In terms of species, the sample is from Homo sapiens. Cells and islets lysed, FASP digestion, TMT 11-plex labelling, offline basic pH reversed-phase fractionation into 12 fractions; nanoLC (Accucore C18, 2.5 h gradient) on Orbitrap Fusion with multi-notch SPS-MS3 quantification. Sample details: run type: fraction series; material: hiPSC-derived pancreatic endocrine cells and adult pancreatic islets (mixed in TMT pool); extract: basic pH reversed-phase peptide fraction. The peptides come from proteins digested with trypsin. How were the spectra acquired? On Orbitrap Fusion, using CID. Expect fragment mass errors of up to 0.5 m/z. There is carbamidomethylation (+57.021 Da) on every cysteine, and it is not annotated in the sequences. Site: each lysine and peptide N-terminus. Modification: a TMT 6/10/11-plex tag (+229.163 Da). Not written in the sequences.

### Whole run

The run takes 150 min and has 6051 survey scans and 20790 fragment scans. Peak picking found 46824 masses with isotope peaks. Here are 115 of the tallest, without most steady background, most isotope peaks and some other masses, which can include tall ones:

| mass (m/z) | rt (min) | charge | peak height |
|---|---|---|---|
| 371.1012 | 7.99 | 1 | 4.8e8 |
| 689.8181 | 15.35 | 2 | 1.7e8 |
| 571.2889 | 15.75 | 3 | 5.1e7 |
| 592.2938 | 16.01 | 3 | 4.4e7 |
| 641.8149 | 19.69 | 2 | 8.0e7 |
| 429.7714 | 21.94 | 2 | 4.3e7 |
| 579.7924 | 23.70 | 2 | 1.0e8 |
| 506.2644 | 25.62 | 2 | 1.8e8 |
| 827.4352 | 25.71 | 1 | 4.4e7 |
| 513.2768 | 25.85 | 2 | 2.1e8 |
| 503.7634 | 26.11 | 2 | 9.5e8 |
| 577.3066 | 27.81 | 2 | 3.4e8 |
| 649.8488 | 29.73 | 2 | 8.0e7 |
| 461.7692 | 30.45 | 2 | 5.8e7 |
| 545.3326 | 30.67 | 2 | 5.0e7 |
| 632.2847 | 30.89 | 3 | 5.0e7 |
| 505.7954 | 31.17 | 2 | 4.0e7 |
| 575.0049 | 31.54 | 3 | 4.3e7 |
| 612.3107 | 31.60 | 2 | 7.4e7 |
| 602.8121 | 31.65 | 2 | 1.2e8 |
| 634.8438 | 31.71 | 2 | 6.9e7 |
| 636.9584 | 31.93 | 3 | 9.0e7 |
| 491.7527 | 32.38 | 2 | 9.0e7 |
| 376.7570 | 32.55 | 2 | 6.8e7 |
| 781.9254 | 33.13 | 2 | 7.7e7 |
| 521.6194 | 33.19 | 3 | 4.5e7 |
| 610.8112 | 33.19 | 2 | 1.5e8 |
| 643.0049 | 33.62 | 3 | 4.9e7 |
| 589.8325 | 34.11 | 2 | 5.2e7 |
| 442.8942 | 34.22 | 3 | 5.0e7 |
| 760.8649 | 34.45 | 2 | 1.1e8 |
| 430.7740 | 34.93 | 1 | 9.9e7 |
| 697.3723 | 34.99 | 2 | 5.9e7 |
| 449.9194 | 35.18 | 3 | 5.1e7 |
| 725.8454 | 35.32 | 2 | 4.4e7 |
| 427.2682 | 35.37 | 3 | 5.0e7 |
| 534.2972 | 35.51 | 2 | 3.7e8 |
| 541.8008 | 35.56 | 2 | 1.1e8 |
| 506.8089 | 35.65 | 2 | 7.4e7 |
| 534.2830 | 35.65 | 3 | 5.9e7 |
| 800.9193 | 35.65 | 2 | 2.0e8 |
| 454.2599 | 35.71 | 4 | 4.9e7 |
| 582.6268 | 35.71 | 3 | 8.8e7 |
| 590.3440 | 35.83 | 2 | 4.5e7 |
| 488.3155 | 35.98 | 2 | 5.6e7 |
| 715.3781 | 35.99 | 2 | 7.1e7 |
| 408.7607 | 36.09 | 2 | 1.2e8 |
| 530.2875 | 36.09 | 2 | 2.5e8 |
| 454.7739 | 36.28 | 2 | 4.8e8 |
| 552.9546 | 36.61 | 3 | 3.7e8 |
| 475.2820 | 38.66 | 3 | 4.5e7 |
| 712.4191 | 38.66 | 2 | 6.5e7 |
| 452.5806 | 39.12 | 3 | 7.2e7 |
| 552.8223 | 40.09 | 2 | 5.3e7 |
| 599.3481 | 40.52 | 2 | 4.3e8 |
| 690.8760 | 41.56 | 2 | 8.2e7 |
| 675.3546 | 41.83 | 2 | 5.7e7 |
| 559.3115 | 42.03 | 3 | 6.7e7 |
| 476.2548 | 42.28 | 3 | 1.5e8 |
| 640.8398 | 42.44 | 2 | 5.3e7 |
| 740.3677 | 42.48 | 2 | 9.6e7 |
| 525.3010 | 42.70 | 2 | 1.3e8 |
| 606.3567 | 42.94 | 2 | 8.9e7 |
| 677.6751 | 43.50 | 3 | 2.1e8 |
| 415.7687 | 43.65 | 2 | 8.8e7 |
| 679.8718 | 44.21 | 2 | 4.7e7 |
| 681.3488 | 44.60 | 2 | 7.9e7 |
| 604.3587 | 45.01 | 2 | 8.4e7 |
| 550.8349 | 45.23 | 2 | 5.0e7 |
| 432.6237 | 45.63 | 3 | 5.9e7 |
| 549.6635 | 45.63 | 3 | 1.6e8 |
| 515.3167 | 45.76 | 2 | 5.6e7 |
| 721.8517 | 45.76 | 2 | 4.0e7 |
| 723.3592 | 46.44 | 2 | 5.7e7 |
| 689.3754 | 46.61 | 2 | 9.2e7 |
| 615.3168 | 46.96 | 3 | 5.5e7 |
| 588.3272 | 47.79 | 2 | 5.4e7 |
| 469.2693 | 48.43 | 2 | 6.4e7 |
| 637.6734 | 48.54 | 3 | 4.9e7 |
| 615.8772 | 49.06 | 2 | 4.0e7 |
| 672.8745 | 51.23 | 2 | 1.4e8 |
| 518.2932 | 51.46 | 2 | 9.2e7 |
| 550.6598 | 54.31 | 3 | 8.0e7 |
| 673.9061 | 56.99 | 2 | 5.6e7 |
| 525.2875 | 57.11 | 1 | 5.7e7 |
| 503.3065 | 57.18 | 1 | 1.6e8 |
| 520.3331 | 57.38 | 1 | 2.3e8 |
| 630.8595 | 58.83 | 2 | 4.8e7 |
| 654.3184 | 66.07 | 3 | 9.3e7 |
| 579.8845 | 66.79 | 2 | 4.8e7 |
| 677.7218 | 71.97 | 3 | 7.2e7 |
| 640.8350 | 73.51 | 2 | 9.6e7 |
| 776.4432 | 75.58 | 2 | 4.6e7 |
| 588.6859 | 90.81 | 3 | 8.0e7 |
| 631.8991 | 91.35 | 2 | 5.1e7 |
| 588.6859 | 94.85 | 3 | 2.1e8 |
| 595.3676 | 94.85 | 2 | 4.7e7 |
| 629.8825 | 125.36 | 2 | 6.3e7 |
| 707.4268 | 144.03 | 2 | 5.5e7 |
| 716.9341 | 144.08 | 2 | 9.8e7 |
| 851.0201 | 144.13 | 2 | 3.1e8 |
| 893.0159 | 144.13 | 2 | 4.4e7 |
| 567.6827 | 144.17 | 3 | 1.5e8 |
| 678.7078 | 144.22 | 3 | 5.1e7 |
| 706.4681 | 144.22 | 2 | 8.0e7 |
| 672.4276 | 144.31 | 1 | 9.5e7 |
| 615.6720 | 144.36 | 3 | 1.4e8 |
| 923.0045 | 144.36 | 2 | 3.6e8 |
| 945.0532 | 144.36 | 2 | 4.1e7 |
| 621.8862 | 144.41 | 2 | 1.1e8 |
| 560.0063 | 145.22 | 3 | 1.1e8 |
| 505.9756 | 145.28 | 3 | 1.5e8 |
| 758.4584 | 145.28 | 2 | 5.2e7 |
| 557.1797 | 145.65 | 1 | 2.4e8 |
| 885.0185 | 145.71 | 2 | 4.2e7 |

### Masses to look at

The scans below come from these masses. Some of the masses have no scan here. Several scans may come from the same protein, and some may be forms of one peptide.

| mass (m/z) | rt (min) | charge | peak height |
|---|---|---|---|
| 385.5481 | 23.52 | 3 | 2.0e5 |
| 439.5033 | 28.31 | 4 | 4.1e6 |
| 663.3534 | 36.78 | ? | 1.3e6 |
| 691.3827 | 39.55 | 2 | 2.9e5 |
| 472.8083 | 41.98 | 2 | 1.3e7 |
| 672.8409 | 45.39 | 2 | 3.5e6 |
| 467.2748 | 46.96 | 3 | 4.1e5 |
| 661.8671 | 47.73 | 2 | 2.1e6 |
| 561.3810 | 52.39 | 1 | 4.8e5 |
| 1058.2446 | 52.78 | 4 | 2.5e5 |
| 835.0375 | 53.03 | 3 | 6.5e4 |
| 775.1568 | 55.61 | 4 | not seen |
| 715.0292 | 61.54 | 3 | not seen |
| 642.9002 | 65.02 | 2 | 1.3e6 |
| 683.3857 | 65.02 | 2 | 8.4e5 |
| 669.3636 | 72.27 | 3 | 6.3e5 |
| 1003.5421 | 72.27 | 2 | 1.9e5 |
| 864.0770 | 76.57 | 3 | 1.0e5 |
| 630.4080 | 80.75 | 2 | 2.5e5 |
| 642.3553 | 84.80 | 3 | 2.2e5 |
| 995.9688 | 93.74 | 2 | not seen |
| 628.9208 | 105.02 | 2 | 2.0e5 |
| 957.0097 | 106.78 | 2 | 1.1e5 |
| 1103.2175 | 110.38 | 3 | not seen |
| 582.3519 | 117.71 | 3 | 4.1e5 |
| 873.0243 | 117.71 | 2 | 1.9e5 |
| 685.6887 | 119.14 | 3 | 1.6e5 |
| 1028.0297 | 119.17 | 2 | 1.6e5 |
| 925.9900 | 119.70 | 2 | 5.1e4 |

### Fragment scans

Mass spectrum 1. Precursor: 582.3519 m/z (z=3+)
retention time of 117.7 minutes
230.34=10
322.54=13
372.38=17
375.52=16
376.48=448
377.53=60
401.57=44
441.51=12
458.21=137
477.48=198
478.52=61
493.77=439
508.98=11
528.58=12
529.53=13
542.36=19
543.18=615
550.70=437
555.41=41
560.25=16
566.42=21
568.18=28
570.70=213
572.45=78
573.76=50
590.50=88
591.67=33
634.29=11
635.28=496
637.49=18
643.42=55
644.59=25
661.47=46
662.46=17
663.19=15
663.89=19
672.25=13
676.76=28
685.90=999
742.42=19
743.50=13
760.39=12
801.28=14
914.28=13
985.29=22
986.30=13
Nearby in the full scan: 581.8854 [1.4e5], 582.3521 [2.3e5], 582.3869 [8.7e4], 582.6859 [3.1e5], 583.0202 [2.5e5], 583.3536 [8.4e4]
What each peak is:
376.48 y1 +K
477.48 y2 +T
590.50 y3 +L
661.47 y4 +A
493.77 b7²⁺
543.18 b8²⁺ +V
635.28 b10²⁺ +AL
572.45 y3-H2O
643.42 y4-H2O
566.42 b3-NH3
555.41 a3
458.21 b6²⁺ or a2
377.53 y1 isotope
478.52 y2 isotope
591.67 y3 isotope
662.46 y4 isotope
Possible identities:
- QQPM(ox)ALAVALTK: near certain
Source protein: Lysosomal alpha-glucosidase (GAA, P10253)

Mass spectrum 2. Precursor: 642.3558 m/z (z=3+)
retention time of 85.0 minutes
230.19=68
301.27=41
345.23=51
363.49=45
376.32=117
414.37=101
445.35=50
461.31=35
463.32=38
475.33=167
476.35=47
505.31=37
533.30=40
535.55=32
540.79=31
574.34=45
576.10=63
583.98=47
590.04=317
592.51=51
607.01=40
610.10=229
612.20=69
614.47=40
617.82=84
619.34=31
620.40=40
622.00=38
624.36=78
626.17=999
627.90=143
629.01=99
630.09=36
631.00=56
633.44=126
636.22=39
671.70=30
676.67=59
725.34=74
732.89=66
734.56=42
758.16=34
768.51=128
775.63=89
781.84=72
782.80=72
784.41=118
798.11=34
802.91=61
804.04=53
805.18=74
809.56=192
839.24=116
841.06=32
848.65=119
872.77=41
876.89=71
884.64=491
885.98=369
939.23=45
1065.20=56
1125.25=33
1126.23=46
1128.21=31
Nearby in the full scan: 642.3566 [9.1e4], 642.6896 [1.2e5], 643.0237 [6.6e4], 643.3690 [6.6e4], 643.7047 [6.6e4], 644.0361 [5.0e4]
What each peak is:
376.32 y1 +K
732.89 y10²⁺
768.51 y11²⁺ +A
461.31 b2 +CA
574.34 b3 +L
775.63 b11²⁺
Possible identities:
- CALCAYTNPIRK: very likely
Source protein: Zinc finger protein 462 (ZNF462, Q96JM2)

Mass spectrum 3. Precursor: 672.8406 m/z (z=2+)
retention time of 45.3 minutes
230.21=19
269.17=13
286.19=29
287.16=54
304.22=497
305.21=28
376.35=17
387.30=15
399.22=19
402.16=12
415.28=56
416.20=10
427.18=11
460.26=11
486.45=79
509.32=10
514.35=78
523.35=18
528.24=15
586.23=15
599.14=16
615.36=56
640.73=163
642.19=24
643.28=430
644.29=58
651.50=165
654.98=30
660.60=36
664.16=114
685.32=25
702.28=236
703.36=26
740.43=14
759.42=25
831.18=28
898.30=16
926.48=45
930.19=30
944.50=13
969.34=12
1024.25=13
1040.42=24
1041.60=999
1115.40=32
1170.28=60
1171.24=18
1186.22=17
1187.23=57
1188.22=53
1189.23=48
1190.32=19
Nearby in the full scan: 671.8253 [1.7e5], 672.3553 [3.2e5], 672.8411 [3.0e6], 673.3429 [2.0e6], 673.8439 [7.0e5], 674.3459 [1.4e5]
What each peak is:
304.22 y2 +ER
702.28 y5 +PWD
831.18 y6 +E
415.28 b2 +GQ
514.35 b3 +V
643.28 b4 +E
926.48 b6 +PW
1041.60 b7 +D
286.19 y2-H2O
685.32 y5-NH3
1040.42 y8-H2O
486.45 a3
615.36 a4
416.20 b2 isotope
644.29 b4 isotope
703.36 y5 isotope
Possible identities:
- GQVEPWDER: near certain
Source protein: Nidogen-2 (NID2, Q14112)

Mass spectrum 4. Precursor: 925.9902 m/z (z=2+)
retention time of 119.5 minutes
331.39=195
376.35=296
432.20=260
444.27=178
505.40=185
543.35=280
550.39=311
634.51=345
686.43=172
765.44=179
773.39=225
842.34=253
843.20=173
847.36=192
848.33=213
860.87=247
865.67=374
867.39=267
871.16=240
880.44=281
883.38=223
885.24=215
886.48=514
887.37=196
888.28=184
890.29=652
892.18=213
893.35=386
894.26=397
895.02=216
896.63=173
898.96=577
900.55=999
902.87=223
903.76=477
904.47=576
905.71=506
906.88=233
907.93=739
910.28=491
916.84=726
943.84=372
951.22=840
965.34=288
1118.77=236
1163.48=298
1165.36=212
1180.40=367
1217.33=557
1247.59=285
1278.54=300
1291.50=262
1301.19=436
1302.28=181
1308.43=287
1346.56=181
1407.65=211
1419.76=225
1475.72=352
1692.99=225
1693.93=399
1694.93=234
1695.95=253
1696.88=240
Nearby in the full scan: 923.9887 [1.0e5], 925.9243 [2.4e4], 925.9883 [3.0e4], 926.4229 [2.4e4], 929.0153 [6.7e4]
What each peak is:
376.35 y1 +K
505.40 y2 +E
634.51 y3 +E
765.44 y4 +M
951.22 y5 +W
1180.40 y7 +ND
1308.43 y8 +Q
1407.65 y9 +V
331.39 b1 +T
444.27 b2 +L
543.35 b3 +V
900.55 b6 +QND
1346.56 b9 +WME
1475.72 b10 +E
1163.48 y7-NH3
883.38 b6-NH3
916.84 p-H2O²⁺
Possible identities:
- TLVQNDWMEEK: near certain
Source protein: ATP-dependent DNA helicase Q5 (RECQL5, O94762)

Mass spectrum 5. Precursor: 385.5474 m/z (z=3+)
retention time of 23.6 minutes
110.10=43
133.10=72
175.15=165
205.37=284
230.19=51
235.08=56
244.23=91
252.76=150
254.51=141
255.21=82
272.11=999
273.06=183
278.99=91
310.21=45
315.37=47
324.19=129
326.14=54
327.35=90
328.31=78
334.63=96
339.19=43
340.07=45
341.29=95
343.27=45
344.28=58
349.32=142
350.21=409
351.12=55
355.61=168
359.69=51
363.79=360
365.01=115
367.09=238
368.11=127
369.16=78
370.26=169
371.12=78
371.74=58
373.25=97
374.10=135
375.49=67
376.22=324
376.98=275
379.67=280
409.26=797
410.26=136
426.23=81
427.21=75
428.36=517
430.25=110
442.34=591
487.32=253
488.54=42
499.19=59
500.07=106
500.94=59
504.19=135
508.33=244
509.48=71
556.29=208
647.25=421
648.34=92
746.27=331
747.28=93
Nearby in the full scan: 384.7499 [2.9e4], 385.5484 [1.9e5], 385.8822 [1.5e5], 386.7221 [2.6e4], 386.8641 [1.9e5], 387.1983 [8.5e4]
What each peak is:
175.15 y1 +R
272.11 y2 +P
409.26 y3 +H
205.37 y3²⁺
508.33 y4 +V
334.63 y5²⁺ +C
430.25 b2 +SL
487.32 b3 +G
647.25 b4 +C
324.19 b4²⁺
746.27 b5 +V
442.34 b6²⁺ +H
315.37 b4-H2O²⁺
379.67 p-H2O³⁺
110.10 immonium H
410.26 y3 isotope
509.48 y4 isotope
648.34 b4 isotope
747.28 b5 isotope
Possible identities:
- SLGCVHPR: near certain
Source protein: Ski oncogene (SKI, P12755)

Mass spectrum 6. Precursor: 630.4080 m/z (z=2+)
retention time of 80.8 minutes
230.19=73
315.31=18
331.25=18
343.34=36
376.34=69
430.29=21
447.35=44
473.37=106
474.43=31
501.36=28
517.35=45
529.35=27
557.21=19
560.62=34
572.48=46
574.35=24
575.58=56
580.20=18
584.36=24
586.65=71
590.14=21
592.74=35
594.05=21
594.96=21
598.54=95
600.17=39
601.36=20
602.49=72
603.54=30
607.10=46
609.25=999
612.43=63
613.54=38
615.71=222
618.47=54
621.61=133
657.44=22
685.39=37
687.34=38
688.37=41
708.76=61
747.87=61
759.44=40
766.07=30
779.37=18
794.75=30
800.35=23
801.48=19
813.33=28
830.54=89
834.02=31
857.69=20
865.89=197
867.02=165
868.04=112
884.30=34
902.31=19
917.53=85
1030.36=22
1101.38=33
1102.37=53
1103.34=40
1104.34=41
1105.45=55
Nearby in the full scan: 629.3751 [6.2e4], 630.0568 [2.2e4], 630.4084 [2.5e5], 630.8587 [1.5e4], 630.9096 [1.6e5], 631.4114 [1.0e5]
What each peak is:
376.34 y1 +K
447.35 y2 +A
575.58 y3 +Q
688.37 y4 +L
759.44 y5 +A
830.54 y6 +A
917.53 y7 +S
343.34 b1 +L
501.36 b3 +SA
572.48 b4 +A
685.39 b5 +L
315.31 a1
473.37 a3
621.61 p-H2O²⁺
Possible identities:
- LSAALQAK: near certain
Source protein: Ski oncogene (SKI, P12755)

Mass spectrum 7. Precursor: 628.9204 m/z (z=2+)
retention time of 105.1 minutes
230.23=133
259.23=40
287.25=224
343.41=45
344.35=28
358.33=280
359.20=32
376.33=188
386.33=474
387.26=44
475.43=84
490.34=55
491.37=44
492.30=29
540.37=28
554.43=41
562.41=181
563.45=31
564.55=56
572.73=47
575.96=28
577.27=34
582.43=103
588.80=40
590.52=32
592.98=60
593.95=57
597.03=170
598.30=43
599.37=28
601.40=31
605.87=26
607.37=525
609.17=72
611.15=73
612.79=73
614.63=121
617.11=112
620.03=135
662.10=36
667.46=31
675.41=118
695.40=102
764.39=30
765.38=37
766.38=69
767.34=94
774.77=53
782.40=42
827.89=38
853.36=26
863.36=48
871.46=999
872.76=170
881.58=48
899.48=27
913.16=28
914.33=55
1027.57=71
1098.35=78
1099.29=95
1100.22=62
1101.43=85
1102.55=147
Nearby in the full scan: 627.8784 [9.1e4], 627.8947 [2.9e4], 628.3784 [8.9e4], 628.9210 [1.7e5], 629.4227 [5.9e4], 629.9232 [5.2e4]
What each peak is:
376.33 y1 +K
475.43 y2 +V
562.41 y3 +S
675.41 y4 +I
871.46 y6 +PV
287.25 b1 +G
386.33 b2 +V
582.43 b4 +PV
695.40 b5 +I
881.58 b7 +SV
259.23 a1
554.43 a4
358.33 a2 or y1-H2O
620.03 p-H2O²⁺
387.26 b2 isotope
563.45 y3 isotope
Possible identities:
- GVPVISVK: near certain
Source protein: Scaffold attachment factor B1 (SAFB, Q15424)

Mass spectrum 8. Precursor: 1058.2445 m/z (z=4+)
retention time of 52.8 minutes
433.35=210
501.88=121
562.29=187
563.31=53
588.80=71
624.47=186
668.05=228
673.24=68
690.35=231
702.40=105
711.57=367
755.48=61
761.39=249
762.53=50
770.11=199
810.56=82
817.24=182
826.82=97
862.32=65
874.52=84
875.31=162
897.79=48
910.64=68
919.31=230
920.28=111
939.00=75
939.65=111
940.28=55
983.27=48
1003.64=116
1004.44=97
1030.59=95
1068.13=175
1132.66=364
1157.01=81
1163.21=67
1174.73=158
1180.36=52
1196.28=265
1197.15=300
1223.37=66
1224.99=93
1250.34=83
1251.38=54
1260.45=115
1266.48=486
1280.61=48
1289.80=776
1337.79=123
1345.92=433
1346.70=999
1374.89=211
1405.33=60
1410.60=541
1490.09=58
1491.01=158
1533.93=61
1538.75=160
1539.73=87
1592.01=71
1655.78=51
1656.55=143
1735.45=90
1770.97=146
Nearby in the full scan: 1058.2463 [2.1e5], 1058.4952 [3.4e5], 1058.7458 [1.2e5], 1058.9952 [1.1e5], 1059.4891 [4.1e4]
What each peak is:
433.35 y2 +GK
562.29 y3 +E
690.35 y4 +Q
761.39 y5 +A
862.32 y6 +T
1410.60 y11
1538.75 y13 +GA
826.82 y14²⁺ +I
983.27 y17²⁺ +QGE
501.88 b6²⁺
588.80 b8²⁺ +SS
624.47 b9²⁺ +A
668.05 b10²⁺ +S
711.57 b11²⁺ +S
810.56 b13²⁺ +PT
939.65 b15²⁺ +EE
1068.13 b17²⁺ +EQ
1132.66 b18²⁺ +E
1224.99 b20²⁺ +QG
1289.80 b21²⁺ +E
1345.92 b22²⁺ +I
1374.89 b23²⁺ +G
1490.09 b25²⁺ +AC
1533.93 b26²⁺ +S
1655.78 b28²⁺ +DE
673.24 y4-NH3
1030.59 y8-H2O
755.48 b3-H2O
1280.61 b21-H2O²⁺
919.31 y7 or y16²⁺
563.31 y3 isotope
762.53 y5 isotope
1539.73 y13 isotope
Possible identities:
- KEGGGDSSASSPTEEEQEQGEIGACSDEGTAQEGK isolated at M+1: very likely
Source protein: MARCKS-related protein (MARCKSL1, P49006)

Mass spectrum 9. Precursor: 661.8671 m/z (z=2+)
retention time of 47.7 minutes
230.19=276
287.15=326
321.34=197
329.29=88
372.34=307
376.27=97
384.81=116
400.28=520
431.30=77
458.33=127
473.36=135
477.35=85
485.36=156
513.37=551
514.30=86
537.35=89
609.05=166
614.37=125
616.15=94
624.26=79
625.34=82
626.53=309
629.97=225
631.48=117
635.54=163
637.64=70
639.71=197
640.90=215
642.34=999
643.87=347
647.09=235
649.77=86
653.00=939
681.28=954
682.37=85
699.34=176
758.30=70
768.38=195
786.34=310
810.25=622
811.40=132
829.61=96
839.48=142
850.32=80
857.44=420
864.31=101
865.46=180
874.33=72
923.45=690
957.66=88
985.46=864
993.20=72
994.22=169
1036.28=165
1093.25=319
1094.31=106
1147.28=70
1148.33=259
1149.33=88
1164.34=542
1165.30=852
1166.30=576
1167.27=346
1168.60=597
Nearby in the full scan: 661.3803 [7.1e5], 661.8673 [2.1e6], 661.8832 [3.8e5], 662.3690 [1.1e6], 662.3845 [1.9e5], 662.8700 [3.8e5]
What each peak is:
537.35 y4
681.28 y6 +GS
810.25 y7 +E
923.45 y8 +I
287.15 b1 +G
400.28 b2 +L
513.37 b3 +I
642.34 b4 +E
699.34 b5 +G
786.34 b6 +S
857.44 b7 +A
985.46 b8 +Q
768.38 b6-H2O
839.48 b7-H2O
372.34 a2
485.36 a3
614.37 a4
758.30 a6
653.00 p-H2O²⁺
514.30 b3 isotope
682.37 y6 isotope
811.40 y7 isotope
Possible identities:
- GLIEGSAQYR: near certain
Source protein: Protein ecdysoneless homolog (ECD, O95905)

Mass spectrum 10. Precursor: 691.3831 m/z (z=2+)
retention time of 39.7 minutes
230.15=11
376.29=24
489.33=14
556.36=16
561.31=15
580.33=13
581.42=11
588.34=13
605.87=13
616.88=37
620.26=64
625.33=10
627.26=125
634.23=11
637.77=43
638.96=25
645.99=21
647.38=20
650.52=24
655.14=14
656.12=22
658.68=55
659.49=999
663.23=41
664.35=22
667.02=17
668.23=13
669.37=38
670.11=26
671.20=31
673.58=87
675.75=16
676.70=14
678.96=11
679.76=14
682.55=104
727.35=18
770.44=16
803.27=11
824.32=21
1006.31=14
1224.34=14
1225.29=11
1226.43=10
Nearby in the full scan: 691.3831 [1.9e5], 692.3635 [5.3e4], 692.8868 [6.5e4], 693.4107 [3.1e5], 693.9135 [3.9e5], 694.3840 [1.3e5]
What each peak is:
376.29 y1 +K
647.38 b3-H2O
682.55 p-H2O²⁺
Possible identities:
- CQM(ox)EVIK: very likely
Source protein: Death-associated protein kinase 1 (DAPK1, P53355)

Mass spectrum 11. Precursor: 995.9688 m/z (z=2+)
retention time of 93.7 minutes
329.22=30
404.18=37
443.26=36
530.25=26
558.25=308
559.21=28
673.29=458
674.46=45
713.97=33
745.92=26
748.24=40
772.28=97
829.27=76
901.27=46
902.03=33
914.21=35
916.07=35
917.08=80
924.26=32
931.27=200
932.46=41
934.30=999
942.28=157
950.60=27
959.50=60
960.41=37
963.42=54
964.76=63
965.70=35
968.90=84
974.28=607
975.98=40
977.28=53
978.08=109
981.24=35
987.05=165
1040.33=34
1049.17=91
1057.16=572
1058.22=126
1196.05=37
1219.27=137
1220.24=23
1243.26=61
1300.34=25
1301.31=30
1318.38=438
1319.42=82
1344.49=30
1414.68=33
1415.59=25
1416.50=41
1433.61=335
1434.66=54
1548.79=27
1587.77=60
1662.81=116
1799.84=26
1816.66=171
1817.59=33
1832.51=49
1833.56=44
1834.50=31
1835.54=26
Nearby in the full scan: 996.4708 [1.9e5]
What each peak is:
404.18 y3 +NDR
748.24 y6 +TNE
934.30 y7 +W
1049.17 y8 +D
1219.27 y10 +GI
1318.38 y11 +V
1433.61 y12 +D
1662.81 y14 +ND
329.22 b1 +V
443.26 b2 +N
558.25 b3 +D
673.29 b4 +D
772.28 b5 +V
829.27 b6 +G
942.28 b7 +I
1057.16 b8 +D
1344.49 b10 +WT
1587.77 b12 +NE
1816.66 b14 +ND
1300.34 y11-H2O
1301.31 y11-NH3
1416.50 y12-NH3
924.26 b7-H2O
1040.33 b8-NH3
1799.84 b14-NH3
530.25 a3
987.05 p-H2O²⁺
559.21 b3 isotope
674.46 b4 isotope
1058.22 b8 isotope
1220.24 y10 isotope
1319.42 y11 isotope
1434.66 y12 isotope
1817.59 b14 isotope
Possible identities:
- VNDDVGIDWTNENDR: near certain
Source protein: cGMP-inhibited 3',5'-cyclic phosphodiesterase 3A (PDE3A, Q14432)

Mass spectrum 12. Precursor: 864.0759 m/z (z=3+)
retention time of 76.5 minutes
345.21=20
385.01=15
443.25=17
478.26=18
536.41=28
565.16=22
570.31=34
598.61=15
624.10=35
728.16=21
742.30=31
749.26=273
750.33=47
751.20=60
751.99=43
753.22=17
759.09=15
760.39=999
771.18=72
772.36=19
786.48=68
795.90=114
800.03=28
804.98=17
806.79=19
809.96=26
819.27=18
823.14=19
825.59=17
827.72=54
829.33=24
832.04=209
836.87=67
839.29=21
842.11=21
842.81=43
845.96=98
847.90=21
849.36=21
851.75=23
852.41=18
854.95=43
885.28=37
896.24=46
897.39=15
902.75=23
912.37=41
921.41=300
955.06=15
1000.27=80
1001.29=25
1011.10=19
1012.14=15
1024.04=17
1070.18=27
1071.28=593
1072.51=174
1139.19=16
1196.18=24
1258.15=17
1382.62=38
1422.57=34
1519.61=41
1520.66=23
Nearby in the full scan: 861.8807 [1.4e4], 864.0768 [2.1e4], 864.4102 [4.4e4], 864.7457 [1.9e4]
What each peak is:
565.16 y5
749.26 y7 +PS
896.24 y8 +M(ox)
1422.57 y13
1519.61 y14 +P
760.39 y14²⁺
795.90 y15²⁺ +A
902.75 y17²⁺ +VD
570.31 b3 +VQI
786.48 b5 +SE
885.28 b6 +V
1000.27 b7 +D
1071.28 b8 +A
847.90 b14²⁺
921.41 b15²⁺ +M(ox)
751.20 y14-H2O²⁺
912.37 b15-H2O²⁺
750.33 y7 isotope
897.39 y8 isotope
1001.29 b7 isotope
1520.66 y14 isotope
Possible identities:
- VQISEVDAPPEGDQM(ox)PSSTDSR: near certain
Source protein: Ras association domain-containing protein 2 (RASSF2, P50749)

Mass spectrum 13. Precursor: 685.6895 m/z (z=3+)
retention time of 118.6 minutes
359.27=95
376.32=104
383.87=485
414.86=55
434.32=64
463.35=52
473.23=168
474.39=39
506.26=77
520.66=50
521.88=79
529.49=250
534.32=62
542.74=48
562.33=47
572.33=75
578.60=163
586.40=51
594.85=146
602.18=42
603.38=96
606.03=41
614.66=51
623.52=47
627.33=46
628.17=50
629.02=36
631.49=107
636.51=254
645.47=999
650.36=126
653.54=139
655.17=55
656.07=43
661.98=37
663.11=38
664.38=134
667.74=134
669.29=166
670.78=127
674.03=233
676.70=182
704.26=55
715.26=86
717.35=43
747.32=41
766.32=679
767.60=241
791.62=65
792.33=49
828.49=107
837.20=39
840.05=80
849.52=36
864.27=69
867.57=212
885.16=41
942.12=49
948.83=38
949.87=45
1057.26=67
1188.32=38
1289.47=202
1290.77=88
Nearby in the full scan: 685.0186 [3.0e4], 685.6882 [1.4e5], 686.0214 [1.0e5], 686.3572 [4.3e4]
What each peak is:
359.27 y3 +PSR
473.23 y4 +N
572.33 y5 +V
669.29 y6 +P
766.32 y7 +P
383.87 y7²⁺
867.57 y8 +T
434.32 y8²⁺
670.78 y12²⁺
602.18 b4
715.26 b5 +L
828.49 b6 +L
529.49 b8²⁺ +ND
594.85 b9²⁺ +M
1289.47 b10 +T
645.47 b10²⁺
636.51 b10-H2O²⁺
840.05 b14-H2O²⁺
474.39 y4 isotope
Possible identities:
- NSGNLLNDMTPPVNPSR: near certain
Source protein: Calnexin (CANX, P27824)

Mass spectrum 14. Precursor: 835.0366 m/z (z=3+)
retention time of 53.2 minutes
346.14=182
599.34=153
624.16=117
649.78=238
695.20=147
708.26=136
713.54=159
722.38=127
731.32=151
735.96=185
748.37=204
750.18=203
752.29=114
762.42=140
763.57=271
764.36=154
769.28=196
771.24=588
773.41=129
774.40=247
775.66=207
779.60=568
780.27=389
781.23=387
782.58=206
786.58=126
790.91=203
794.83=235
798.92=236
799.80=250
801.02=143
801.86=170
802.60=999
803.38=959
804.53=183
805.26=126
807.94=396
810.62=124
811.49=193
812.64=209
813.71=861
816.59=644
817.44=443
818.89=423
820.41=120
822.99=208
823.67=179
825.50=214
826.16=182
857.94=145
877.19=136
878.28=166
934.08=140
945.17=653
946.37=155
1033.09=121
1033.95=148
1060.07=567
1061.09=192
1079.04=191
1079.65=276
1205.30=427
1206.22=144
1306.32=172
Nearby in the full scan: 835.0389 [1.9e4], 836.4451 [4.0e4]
What each peak is:
346.14 y3 +GNR
624.16 y5 +YD
695.20 y6 +A
945.17 y8 +SY
1060.07 y9 +N(deam)
599.34 y10²⁺ +H
649.78 y11²⁺ +T
735.96 y13²⁺ +GD
813.71 y15²⁺ +GV
878.28 y16²⁺ +E
748.37 b4
877.19 b5 +E
1205.30 b9
1306.32 b10 +T
722.38 b11²⁺ +H
779.60 b12²⁺ +N(deam)
823.67 b13²⁺ +S
1079.65 b17²⁺
1061.09 y9 isotope
1206.22 b9 isotope
Possible identities:
- FNQEEGVGDTHN(deam)SYAYDGNR: very likely
Source protein: E3 ubiquitin-protein ligase RNF123 (RNF123, Q5XPI4)

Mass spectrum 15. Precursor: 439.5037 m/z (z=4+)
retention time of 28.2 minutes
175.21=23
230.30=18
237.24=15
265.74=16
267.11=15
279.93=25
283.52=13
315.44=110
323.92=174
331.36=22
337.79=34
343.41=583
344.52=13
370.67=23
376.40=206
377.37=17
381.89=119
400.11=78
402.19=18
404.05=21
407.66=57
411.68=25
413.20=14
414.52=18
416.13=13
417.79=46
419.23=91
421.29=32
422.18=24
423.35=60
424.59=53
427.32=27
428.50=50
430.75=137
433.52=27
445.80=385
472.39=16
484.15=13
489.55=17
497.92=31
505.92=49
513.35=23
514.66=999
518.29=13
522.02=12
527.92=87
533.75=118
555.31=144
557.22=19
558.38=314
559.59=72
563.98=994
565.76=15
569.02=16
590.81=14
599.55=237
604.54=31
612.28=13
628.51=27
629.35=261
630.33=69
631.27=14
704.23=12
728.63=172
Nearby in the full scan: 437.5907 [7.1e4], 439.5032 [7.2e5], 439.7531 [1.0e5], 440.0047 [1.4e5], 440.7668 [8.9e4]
What each peak is:
175.21 y1 +R
323.92 y3²⁺ +KN
445.80 y5²⁺ +ED
514.66 y6²⁺ +H
343.41 y6³⁺
563.98 y7²⁺ +V
376.40 y7³⁺
599.55 y8²⁺ +A
331.36 b1 +T
558.38 b3 +NL
629.35 b4 +A
315.44 b4²⁺
728.63 b5 +V
433.52 b6²⁺ +H
497.92 b7²⁺ +E
527.92 b10³⁺ +DKN
628.51 y3-H2O
427.32 b2-H2O
630.33 b4 isotope
Possible identities:
- TNLAVHEDKNR: near certain
Source protein: Kinesin heavy chain isoform 5C (KIF5C, O60282)

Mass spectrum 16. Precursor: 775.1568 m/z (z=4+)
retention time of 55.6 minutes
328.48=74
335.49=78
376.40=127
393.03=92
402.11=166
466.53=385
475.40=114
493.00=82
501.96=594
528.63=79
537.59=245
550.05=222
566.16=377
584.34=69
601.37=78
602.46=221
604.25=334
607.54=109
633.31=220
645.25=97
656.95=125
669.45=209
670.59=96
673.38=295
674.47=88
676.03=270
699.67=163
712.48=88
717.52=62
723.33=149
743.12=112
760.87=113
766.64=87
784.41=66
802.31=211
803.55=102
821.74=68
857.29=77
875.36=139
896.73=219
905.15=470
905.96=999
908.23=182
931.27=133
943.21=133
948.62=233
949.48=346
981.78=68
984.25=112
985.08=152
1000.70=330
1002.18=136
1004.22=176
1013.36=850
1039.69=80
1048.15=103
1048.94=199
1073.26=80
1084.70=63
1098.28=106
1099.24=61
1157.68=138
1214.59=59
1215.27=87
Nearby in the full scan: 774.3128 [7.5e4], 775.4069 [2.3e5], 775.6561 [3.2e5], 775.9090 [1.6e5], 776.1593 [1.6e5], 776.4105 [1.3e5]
What each peak is:
376.40 y1 +K
475.40 y2 +V
669.45 y4 +GH
335.49 y4²⁺
550.05 y8²⁺
905.15 y13²⁺
948.62 y14²⁺ +S
984.25 y15²⁺ +A
1048.15 y17²⁺ +AG
402.11 b2 +GD
602.46 b4 +VT
673.38 b5 +A
802.31 b6 +E
931.27 b7 +E
466.53 b7²⁺
501.96 b8²⁺ +A
601.37 b11²⁺ +AGA
943.21 b16²⁺
1214.59 b21²⁺
584.34 b4-H2O
645.25 b12²⁺ or a5
670.59 y4 isotope
674.47 b5 isotope
Possible identities:
- GDVTAEEAAGASPAKANGQEN(deam)GHVK isolated at M+1: likely
- GDVTAEEAAGASPAKAN(deam)GQENGHVK isolated at M+1: long shot
Source protein: MARCKS-related protein (MARCKSL1, P49006)

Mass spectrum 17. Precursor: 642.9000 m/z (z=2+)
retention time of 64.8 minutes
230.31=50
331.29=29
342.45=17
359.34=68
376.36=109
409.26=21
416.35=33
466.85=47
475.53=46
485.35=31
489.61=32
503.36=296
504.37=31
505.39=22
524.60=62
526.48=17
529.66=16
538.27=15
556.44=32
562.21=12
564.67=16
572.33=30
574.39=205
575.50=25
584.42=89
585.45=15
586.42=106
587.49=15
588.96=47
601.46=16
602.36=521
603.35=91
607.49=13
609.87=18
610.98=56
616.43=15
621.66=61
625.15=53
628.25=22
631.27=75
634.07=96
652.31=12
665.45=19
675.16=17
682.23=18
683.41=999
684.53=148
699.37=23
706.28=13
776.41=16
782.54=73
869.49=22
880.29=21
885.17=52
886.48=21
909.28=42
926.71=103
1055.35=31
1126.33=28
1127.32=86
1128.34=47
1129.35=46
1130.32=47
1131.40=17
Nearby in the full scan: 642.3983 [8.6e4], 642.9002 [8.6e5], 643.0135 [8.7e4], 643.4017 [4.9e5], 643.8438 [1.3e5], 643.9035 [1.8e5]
What each peak is:
376.36 y1 +K
586.42 y3 +PL
683.41 y4 +P
782.54 y5 +V
926.71 y7 +GS
416.35 b2 +EG
503.36 b3 +S
602.36 b4 +V
699.37 b5 +P
485.35 b3-H2O
584.42 b4-H2O
331.29 a1
574.39 a4
634.07 p-H2O²⁺
504.37 b3 isotope
585.45 b4-H2O isotope
587.49 y3 isotope
603.35 b4 isotope
684.53 y4 isotope
Possible identities:
- EGSVPPLK: near certain
Source protein: Cell adhesion molecule 3 (CADM3, Q8N126)

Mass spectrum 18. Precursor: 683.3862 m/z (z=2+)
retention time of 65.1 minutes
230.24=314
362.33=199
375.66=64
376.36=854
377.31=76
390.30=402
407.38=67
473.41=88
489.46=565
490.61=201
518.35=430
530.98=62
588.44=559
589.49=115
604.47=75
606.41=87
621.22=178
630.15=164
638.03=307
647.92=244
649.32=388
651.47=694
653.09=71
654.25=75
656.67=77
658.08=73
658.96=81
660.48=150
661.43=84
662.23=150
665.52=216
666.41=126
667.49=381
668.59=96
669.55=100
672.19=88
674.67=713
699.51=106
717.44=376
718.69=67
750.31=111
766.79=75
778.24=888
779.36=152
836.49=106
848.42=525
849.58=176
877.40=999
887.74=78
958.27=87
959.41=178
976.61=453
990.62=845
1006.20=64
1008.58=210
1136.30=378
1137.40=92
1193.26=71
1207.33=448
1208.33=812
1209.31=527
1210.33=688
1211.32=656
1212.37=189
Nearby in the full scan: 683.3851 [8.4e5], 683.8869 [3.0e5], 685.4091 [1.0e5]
What each peak is:
376.36 y1 +K
489.46 y2 +I
588.44 y3 +V
717.44 y4 +E
848.42 y5 +M
976.61 y6 +Q
390.30 b1 +C
518.35 b2 +Q
649.32 b3 +M
778.24 b4 +E
877.40 b5 +V
990.62 b6 +I
699.51 y4-H2O
362.33 a1
621.22 a3
674.67 p-H2O²⁺
377.31 y1 isotope
490.61 y2 isotope
589.49 y3 isotope
779.36 b4 isotope
849.58 y5 isotope
Possible identities:
- CQMEVIK: near certain
Source protein: Death-associated protein kinase 1 (DAPK1, P53355)

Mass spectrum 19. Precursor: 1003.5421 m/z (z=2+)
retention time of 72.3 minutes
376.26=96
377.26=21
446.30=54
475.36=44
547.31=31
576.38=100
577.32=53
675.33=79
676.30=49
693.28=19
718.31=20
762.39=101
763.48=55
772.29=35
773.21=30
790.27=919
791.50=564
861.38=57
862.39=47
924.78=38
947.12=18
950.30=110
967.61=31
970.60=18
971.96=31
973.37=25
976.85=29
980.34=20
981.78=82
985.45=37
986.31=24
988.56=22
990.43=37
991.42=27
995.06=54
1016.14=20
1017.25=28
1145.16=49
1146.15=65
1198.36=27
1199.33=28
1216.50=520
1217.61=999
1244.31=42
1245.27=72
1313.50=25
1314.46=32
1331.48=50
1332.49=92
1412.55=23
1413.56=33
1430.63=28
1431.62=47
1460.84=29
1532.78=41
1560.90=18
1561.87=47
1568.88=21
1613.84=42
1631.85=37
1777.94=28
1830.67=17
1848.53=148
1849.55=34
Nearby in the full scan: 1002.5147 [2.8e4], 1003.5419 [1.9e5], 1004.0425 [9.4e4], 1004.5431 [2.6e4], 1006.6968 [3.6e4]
What each peak is:
376.26 y1 +K
475.36 y2 +V
576.38 y3 +T
762.39 y5 +SV
861.38 y6 +V
990.43 y7 +E
1216.50 y9 +PE
446.30 b2 +SE
547.31 b3 +T
790.27 b5 +QD
1244.31 b9
1430.63 b11 +SV
973.37 y7-NH3
772.29 b5-H2O
1412.55 b11-H2O
1413.56 b11-NH3
1613.84 b13-NH3
377.26 y1 isotope
763.48 y5 isotope
991.42 y7 isotope
Possible identities:
- SETQDPEEVSVTVK: near certain
Source protein: Clathrin heavy chain 1 (CLTC, Q00610)

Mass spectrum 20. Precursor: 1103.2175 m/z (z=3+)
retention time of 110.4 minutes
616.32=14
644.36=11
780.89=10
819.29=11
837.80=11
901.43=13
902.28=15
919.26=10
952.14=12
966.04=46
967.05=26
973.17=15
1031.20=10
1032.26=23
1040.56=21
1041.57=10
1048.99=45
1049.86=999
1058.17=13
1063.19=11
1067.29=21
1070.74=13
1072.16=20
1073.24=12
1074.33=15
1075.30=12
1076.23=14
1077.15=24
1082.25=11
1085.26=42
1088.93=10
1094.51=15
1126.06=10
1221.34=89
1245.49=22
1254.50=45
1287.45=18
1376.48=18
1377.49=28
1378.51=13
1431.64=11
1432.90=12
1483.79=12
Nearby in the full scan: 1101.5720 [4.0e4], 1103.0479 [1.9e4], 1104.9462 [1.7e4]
What each peak is:
966.04 b13²⁺
1245.49 b18²⁺
Possible identities:
- SEPVKEESSELEQPFAQDTSSVGPDR isolated at M+1: toss-up
Source protein: Scaffold attachment factor B1 (SAFB, Q15424) (or a close relative), if the peptide is right

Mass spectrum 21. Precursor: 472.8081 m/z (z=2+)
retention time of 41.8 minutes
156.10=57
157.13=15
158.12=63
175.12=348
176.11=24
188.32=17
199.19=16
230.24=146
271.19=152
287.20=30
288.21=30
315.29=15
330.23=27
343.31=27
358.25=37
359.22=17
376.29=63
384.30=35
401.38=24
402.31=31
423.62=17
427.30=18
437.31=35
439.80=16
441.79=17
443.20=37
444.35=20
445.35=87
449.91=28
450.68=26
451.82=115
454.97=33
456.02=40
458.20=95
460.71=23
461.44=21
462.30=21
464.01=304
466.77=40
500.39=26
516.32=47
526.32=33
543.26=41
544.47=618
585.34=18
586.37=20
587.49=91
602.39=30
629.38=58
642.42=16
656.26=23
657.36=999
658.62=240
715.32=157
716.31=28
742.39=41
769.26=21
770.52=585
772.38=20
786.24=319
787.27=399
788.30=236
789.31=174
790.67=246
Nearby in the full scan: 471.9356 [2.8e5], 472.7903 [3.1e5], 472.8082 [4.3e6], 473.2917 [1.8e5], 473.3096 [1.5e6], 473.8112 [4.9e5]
What each peak is:
175.12 y1 +R
401.38 y3 +IL
500.39 y4 +V
587.49 y5 +S
658.62 y6 +A
287.20 b1 +G
358.25 b2 +A
445.35 b3 +S
544.47 b4 +V
657.36 b5 +I
770.52 b6 +L
158.12 y1-NH3
271.19 y2-NH3
384.30 y3-NH3
526.32 b4-H2O
464.01 p-H2O²⁺
Possible identities:
- GASVILR: likely
- GASVIIR: long shot
- GASVLLR: long shot
I/L variants: identical fragment masses.
Source protein: Elongation factor 1-delta (EEF1D, P29692) (or a close relative)

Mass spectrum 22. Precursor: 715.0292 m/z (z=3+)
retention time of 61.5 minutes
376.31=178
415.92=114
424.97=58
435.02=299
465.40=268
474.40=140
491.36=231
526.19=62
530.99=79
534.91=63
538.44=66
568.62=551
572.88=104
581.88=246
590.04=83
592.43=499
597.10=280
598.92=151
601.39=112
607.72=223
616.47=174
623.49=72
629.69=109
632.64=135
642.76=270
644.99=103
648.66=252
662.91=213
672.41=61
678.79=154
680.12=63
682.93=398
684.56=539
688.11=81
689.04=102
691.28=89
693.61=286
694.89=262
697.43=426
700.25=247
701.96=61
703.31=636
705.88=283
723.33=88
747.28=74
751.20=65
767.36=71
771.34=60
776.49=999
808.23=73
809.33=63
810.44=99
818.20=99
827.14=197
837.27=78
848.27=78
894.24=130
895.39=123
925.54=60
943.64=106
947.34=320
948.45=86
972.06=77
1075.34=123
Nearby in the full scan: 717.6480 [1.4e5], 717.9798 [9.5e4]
What each peak is:
376.31 y1 +K
592.43 y3 +TD
723.33 y4 +M
837.27 y5 +N
534.91 y8²⁺ +SSG
598.92 y9²⁺ +Q
648.66 y10²⁺ +V
747.28 b4
947.34 b6 +TV
538.44 b7²⁺ +Q
581.88 b8²⁺ +S
776.49 b12²⁺
827.14 b13²⁺ +T
601.39 b3-H2O
572.88 b8-H2O²⁺
616.47 b9-H2O²⁺
644.99 b10-H2O²⁺
701.96 b11-H2O²⁺
767.36 b12-H2O²⁺
474.40 y2-NH3 or b6²⁺
491.36 y2 or y7²⁺
948.45 b6 isotope
Possible identities:
- QFNQTVQSSGNMTDK: very likely
Source protein: Hepatocyte nuclear factor 1-beta (HNF1B, P35680)

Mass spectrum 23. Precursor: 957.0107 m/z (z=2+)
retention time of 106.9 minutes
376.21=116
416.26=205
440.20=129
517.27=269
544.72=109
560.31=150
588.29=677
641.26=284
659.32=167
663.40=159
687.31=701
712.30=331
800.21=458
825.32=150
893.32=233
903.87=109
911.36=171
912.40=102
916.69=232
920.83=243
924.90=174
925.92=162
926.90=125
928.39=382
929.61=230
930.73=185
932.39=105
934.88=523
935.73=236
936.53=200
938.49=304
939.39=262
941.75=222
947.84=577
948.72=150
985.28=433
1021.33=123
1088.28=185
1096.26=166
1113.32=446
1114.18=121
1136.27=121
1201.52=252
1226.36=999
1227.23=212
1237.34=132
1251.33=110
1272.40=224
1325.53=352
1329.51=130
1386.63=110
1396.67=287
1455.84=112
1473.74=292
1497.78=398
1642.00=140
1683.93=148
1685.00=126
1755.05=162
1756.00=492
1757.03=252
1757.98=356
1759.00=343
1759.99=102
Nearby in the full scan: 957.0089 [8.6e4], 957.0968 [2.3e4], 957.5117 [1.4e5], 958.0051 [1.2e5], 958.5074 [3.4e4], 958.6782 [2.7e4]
What each peak is:
440.20 y4
641.26 y7 +GGS
712.30 y8 +A
825.32 y9 +I
985.28 y10 +C
1113.32 y11 +Q
1226.36 y12 +L
1325.53 y13 +V
663.40 y13²⁺
1396.67 y14 +A
1497.78 y15 +T
416.26 b2 +GE
517.27 b3 +T
588.29 b4 +A
687.31 b5 +V
800.21 b6 +L
928.39 b7 +Q
1201.52 b9 +CI
1329.51 b11 +AG
1386.63 b12 +G
1473.74 b13 +S
1642.00 b15 +PA
911.36 b7-NH3
560.31 a4
659.32 a5
947.84 p-H2O²⁺
912.40 b7-NH3 isotope
1114.18 y11 isotope
1227.23 y12 isotope
Possible identities:
- GETAVLQCIAGGSPAPR: near certain
Source protein: Leucine-rich repeats and immunoglobulin-like domains protein 2 (LRIG2, O94898)

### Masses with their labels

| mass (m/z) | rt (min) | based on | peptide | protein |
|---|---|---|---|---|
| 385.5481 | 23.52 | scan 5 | SLGCVHPR | SKI |
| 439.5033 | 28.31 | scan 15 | TNLAVHEDKNR | KIF5C |
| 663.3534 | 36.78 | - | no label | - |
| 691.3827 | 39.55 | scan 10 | CQM(ox)EVIK | DAPK1 |
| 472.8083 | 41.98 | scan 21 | GASVILR (I or L uncertain) | EEF1D (or a close relative) |
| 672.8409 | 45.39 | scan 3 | GQVEPWDER | NID2 |
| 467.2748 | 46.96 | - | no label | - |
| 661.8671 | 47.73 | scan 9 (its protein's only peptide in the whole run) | GLIEGSAQYR | ECD (rests on one peptide) |
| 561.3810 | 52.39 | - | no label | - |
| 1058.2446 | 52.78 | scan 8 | KEGGGDSSASSPTEEEQEQGEIGACSDEGTAQEGK isolated at M+1 | MARCKSL1 |
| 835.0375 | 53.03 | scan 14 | FNQEEGVGDTHN(deam)SYAYDGNR | RNF123 |
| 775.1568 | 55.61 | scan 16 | GDVTAEEAAGASPAKANGQEN(deam)GHVK isolated at M+1 (uncertain) | MARCKSL1 |
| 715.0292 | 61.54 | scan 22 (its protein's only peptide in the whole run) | QFNQTVQSSGNMTDK | HNF1B (rests on one peptide) |
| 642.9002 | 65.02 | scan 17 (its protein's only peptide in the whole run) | EGSVPPLK | CADM3 (rests on one peptide) |
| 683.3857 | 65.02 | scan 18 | CQMEVIK | DAPK1 |
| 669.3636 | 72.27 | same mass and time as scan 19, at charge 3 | SETQDPEEVSVTVK | CLTC |
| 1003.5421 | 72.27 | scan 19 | SETQDPEEVSVTVK | CLTC |
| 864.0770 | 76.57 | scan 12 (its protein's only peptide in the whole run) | VQISEVDAPPEGDQM(ox)PSSTDSR | RASSF2 (rests on one peptide) |
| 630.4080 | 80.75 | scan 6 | LSAALQAK | SKI |
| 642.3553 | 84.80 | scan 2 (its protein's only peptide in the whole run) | CALCAYTNPIRK | ZNF462 (rests on one peptide) |
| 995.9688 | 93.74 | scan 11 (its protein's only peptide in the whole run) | VNDDVGIDWTNENDR | PDE3A (rests on one peptide) |
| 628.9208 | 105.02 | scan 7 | GVPVISVK | SAFB |
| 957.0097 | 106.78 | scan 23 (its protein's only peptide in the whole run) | GETAVLQCIAGGSPAPR | LRIG2 (rests on one peptide) |
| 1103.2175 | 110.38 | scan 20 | SEPVKEESSELEQPFAQDTSSVGPDR isolated at M+1 (only a guess) | SAFB (or a close relative), if the peptide is right |
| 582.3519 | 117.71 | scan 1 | QQPM(ox)ALAVALTK | GAA |
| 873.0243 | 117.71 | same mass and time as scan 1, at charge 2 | QQPM(ox)ALAVALTK | GAA |
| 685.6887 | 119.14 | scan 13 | NSGNLLNDMTPPVNPSR | CANX |
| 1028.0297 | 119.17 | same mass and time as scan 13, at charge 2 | NSGNLLNDMTPPVNPSR | CANX |
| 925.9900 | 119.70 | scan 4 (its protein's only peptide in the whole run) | TLVQNDWMEEK | RECQL5 (rests on one peptide) |

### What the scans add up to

- Scans 5 and 6: 2 peptides of Ski oncogene (SKI, P12755). These scans cover residues 366-373 and 577-584 of its 728 residues.
- Scans 8 and 16: 2 peptides of MARCKS-related protein (MARCKSL1, P49006). These scans cover residues 11-35 and 110-144 of its 195 residues.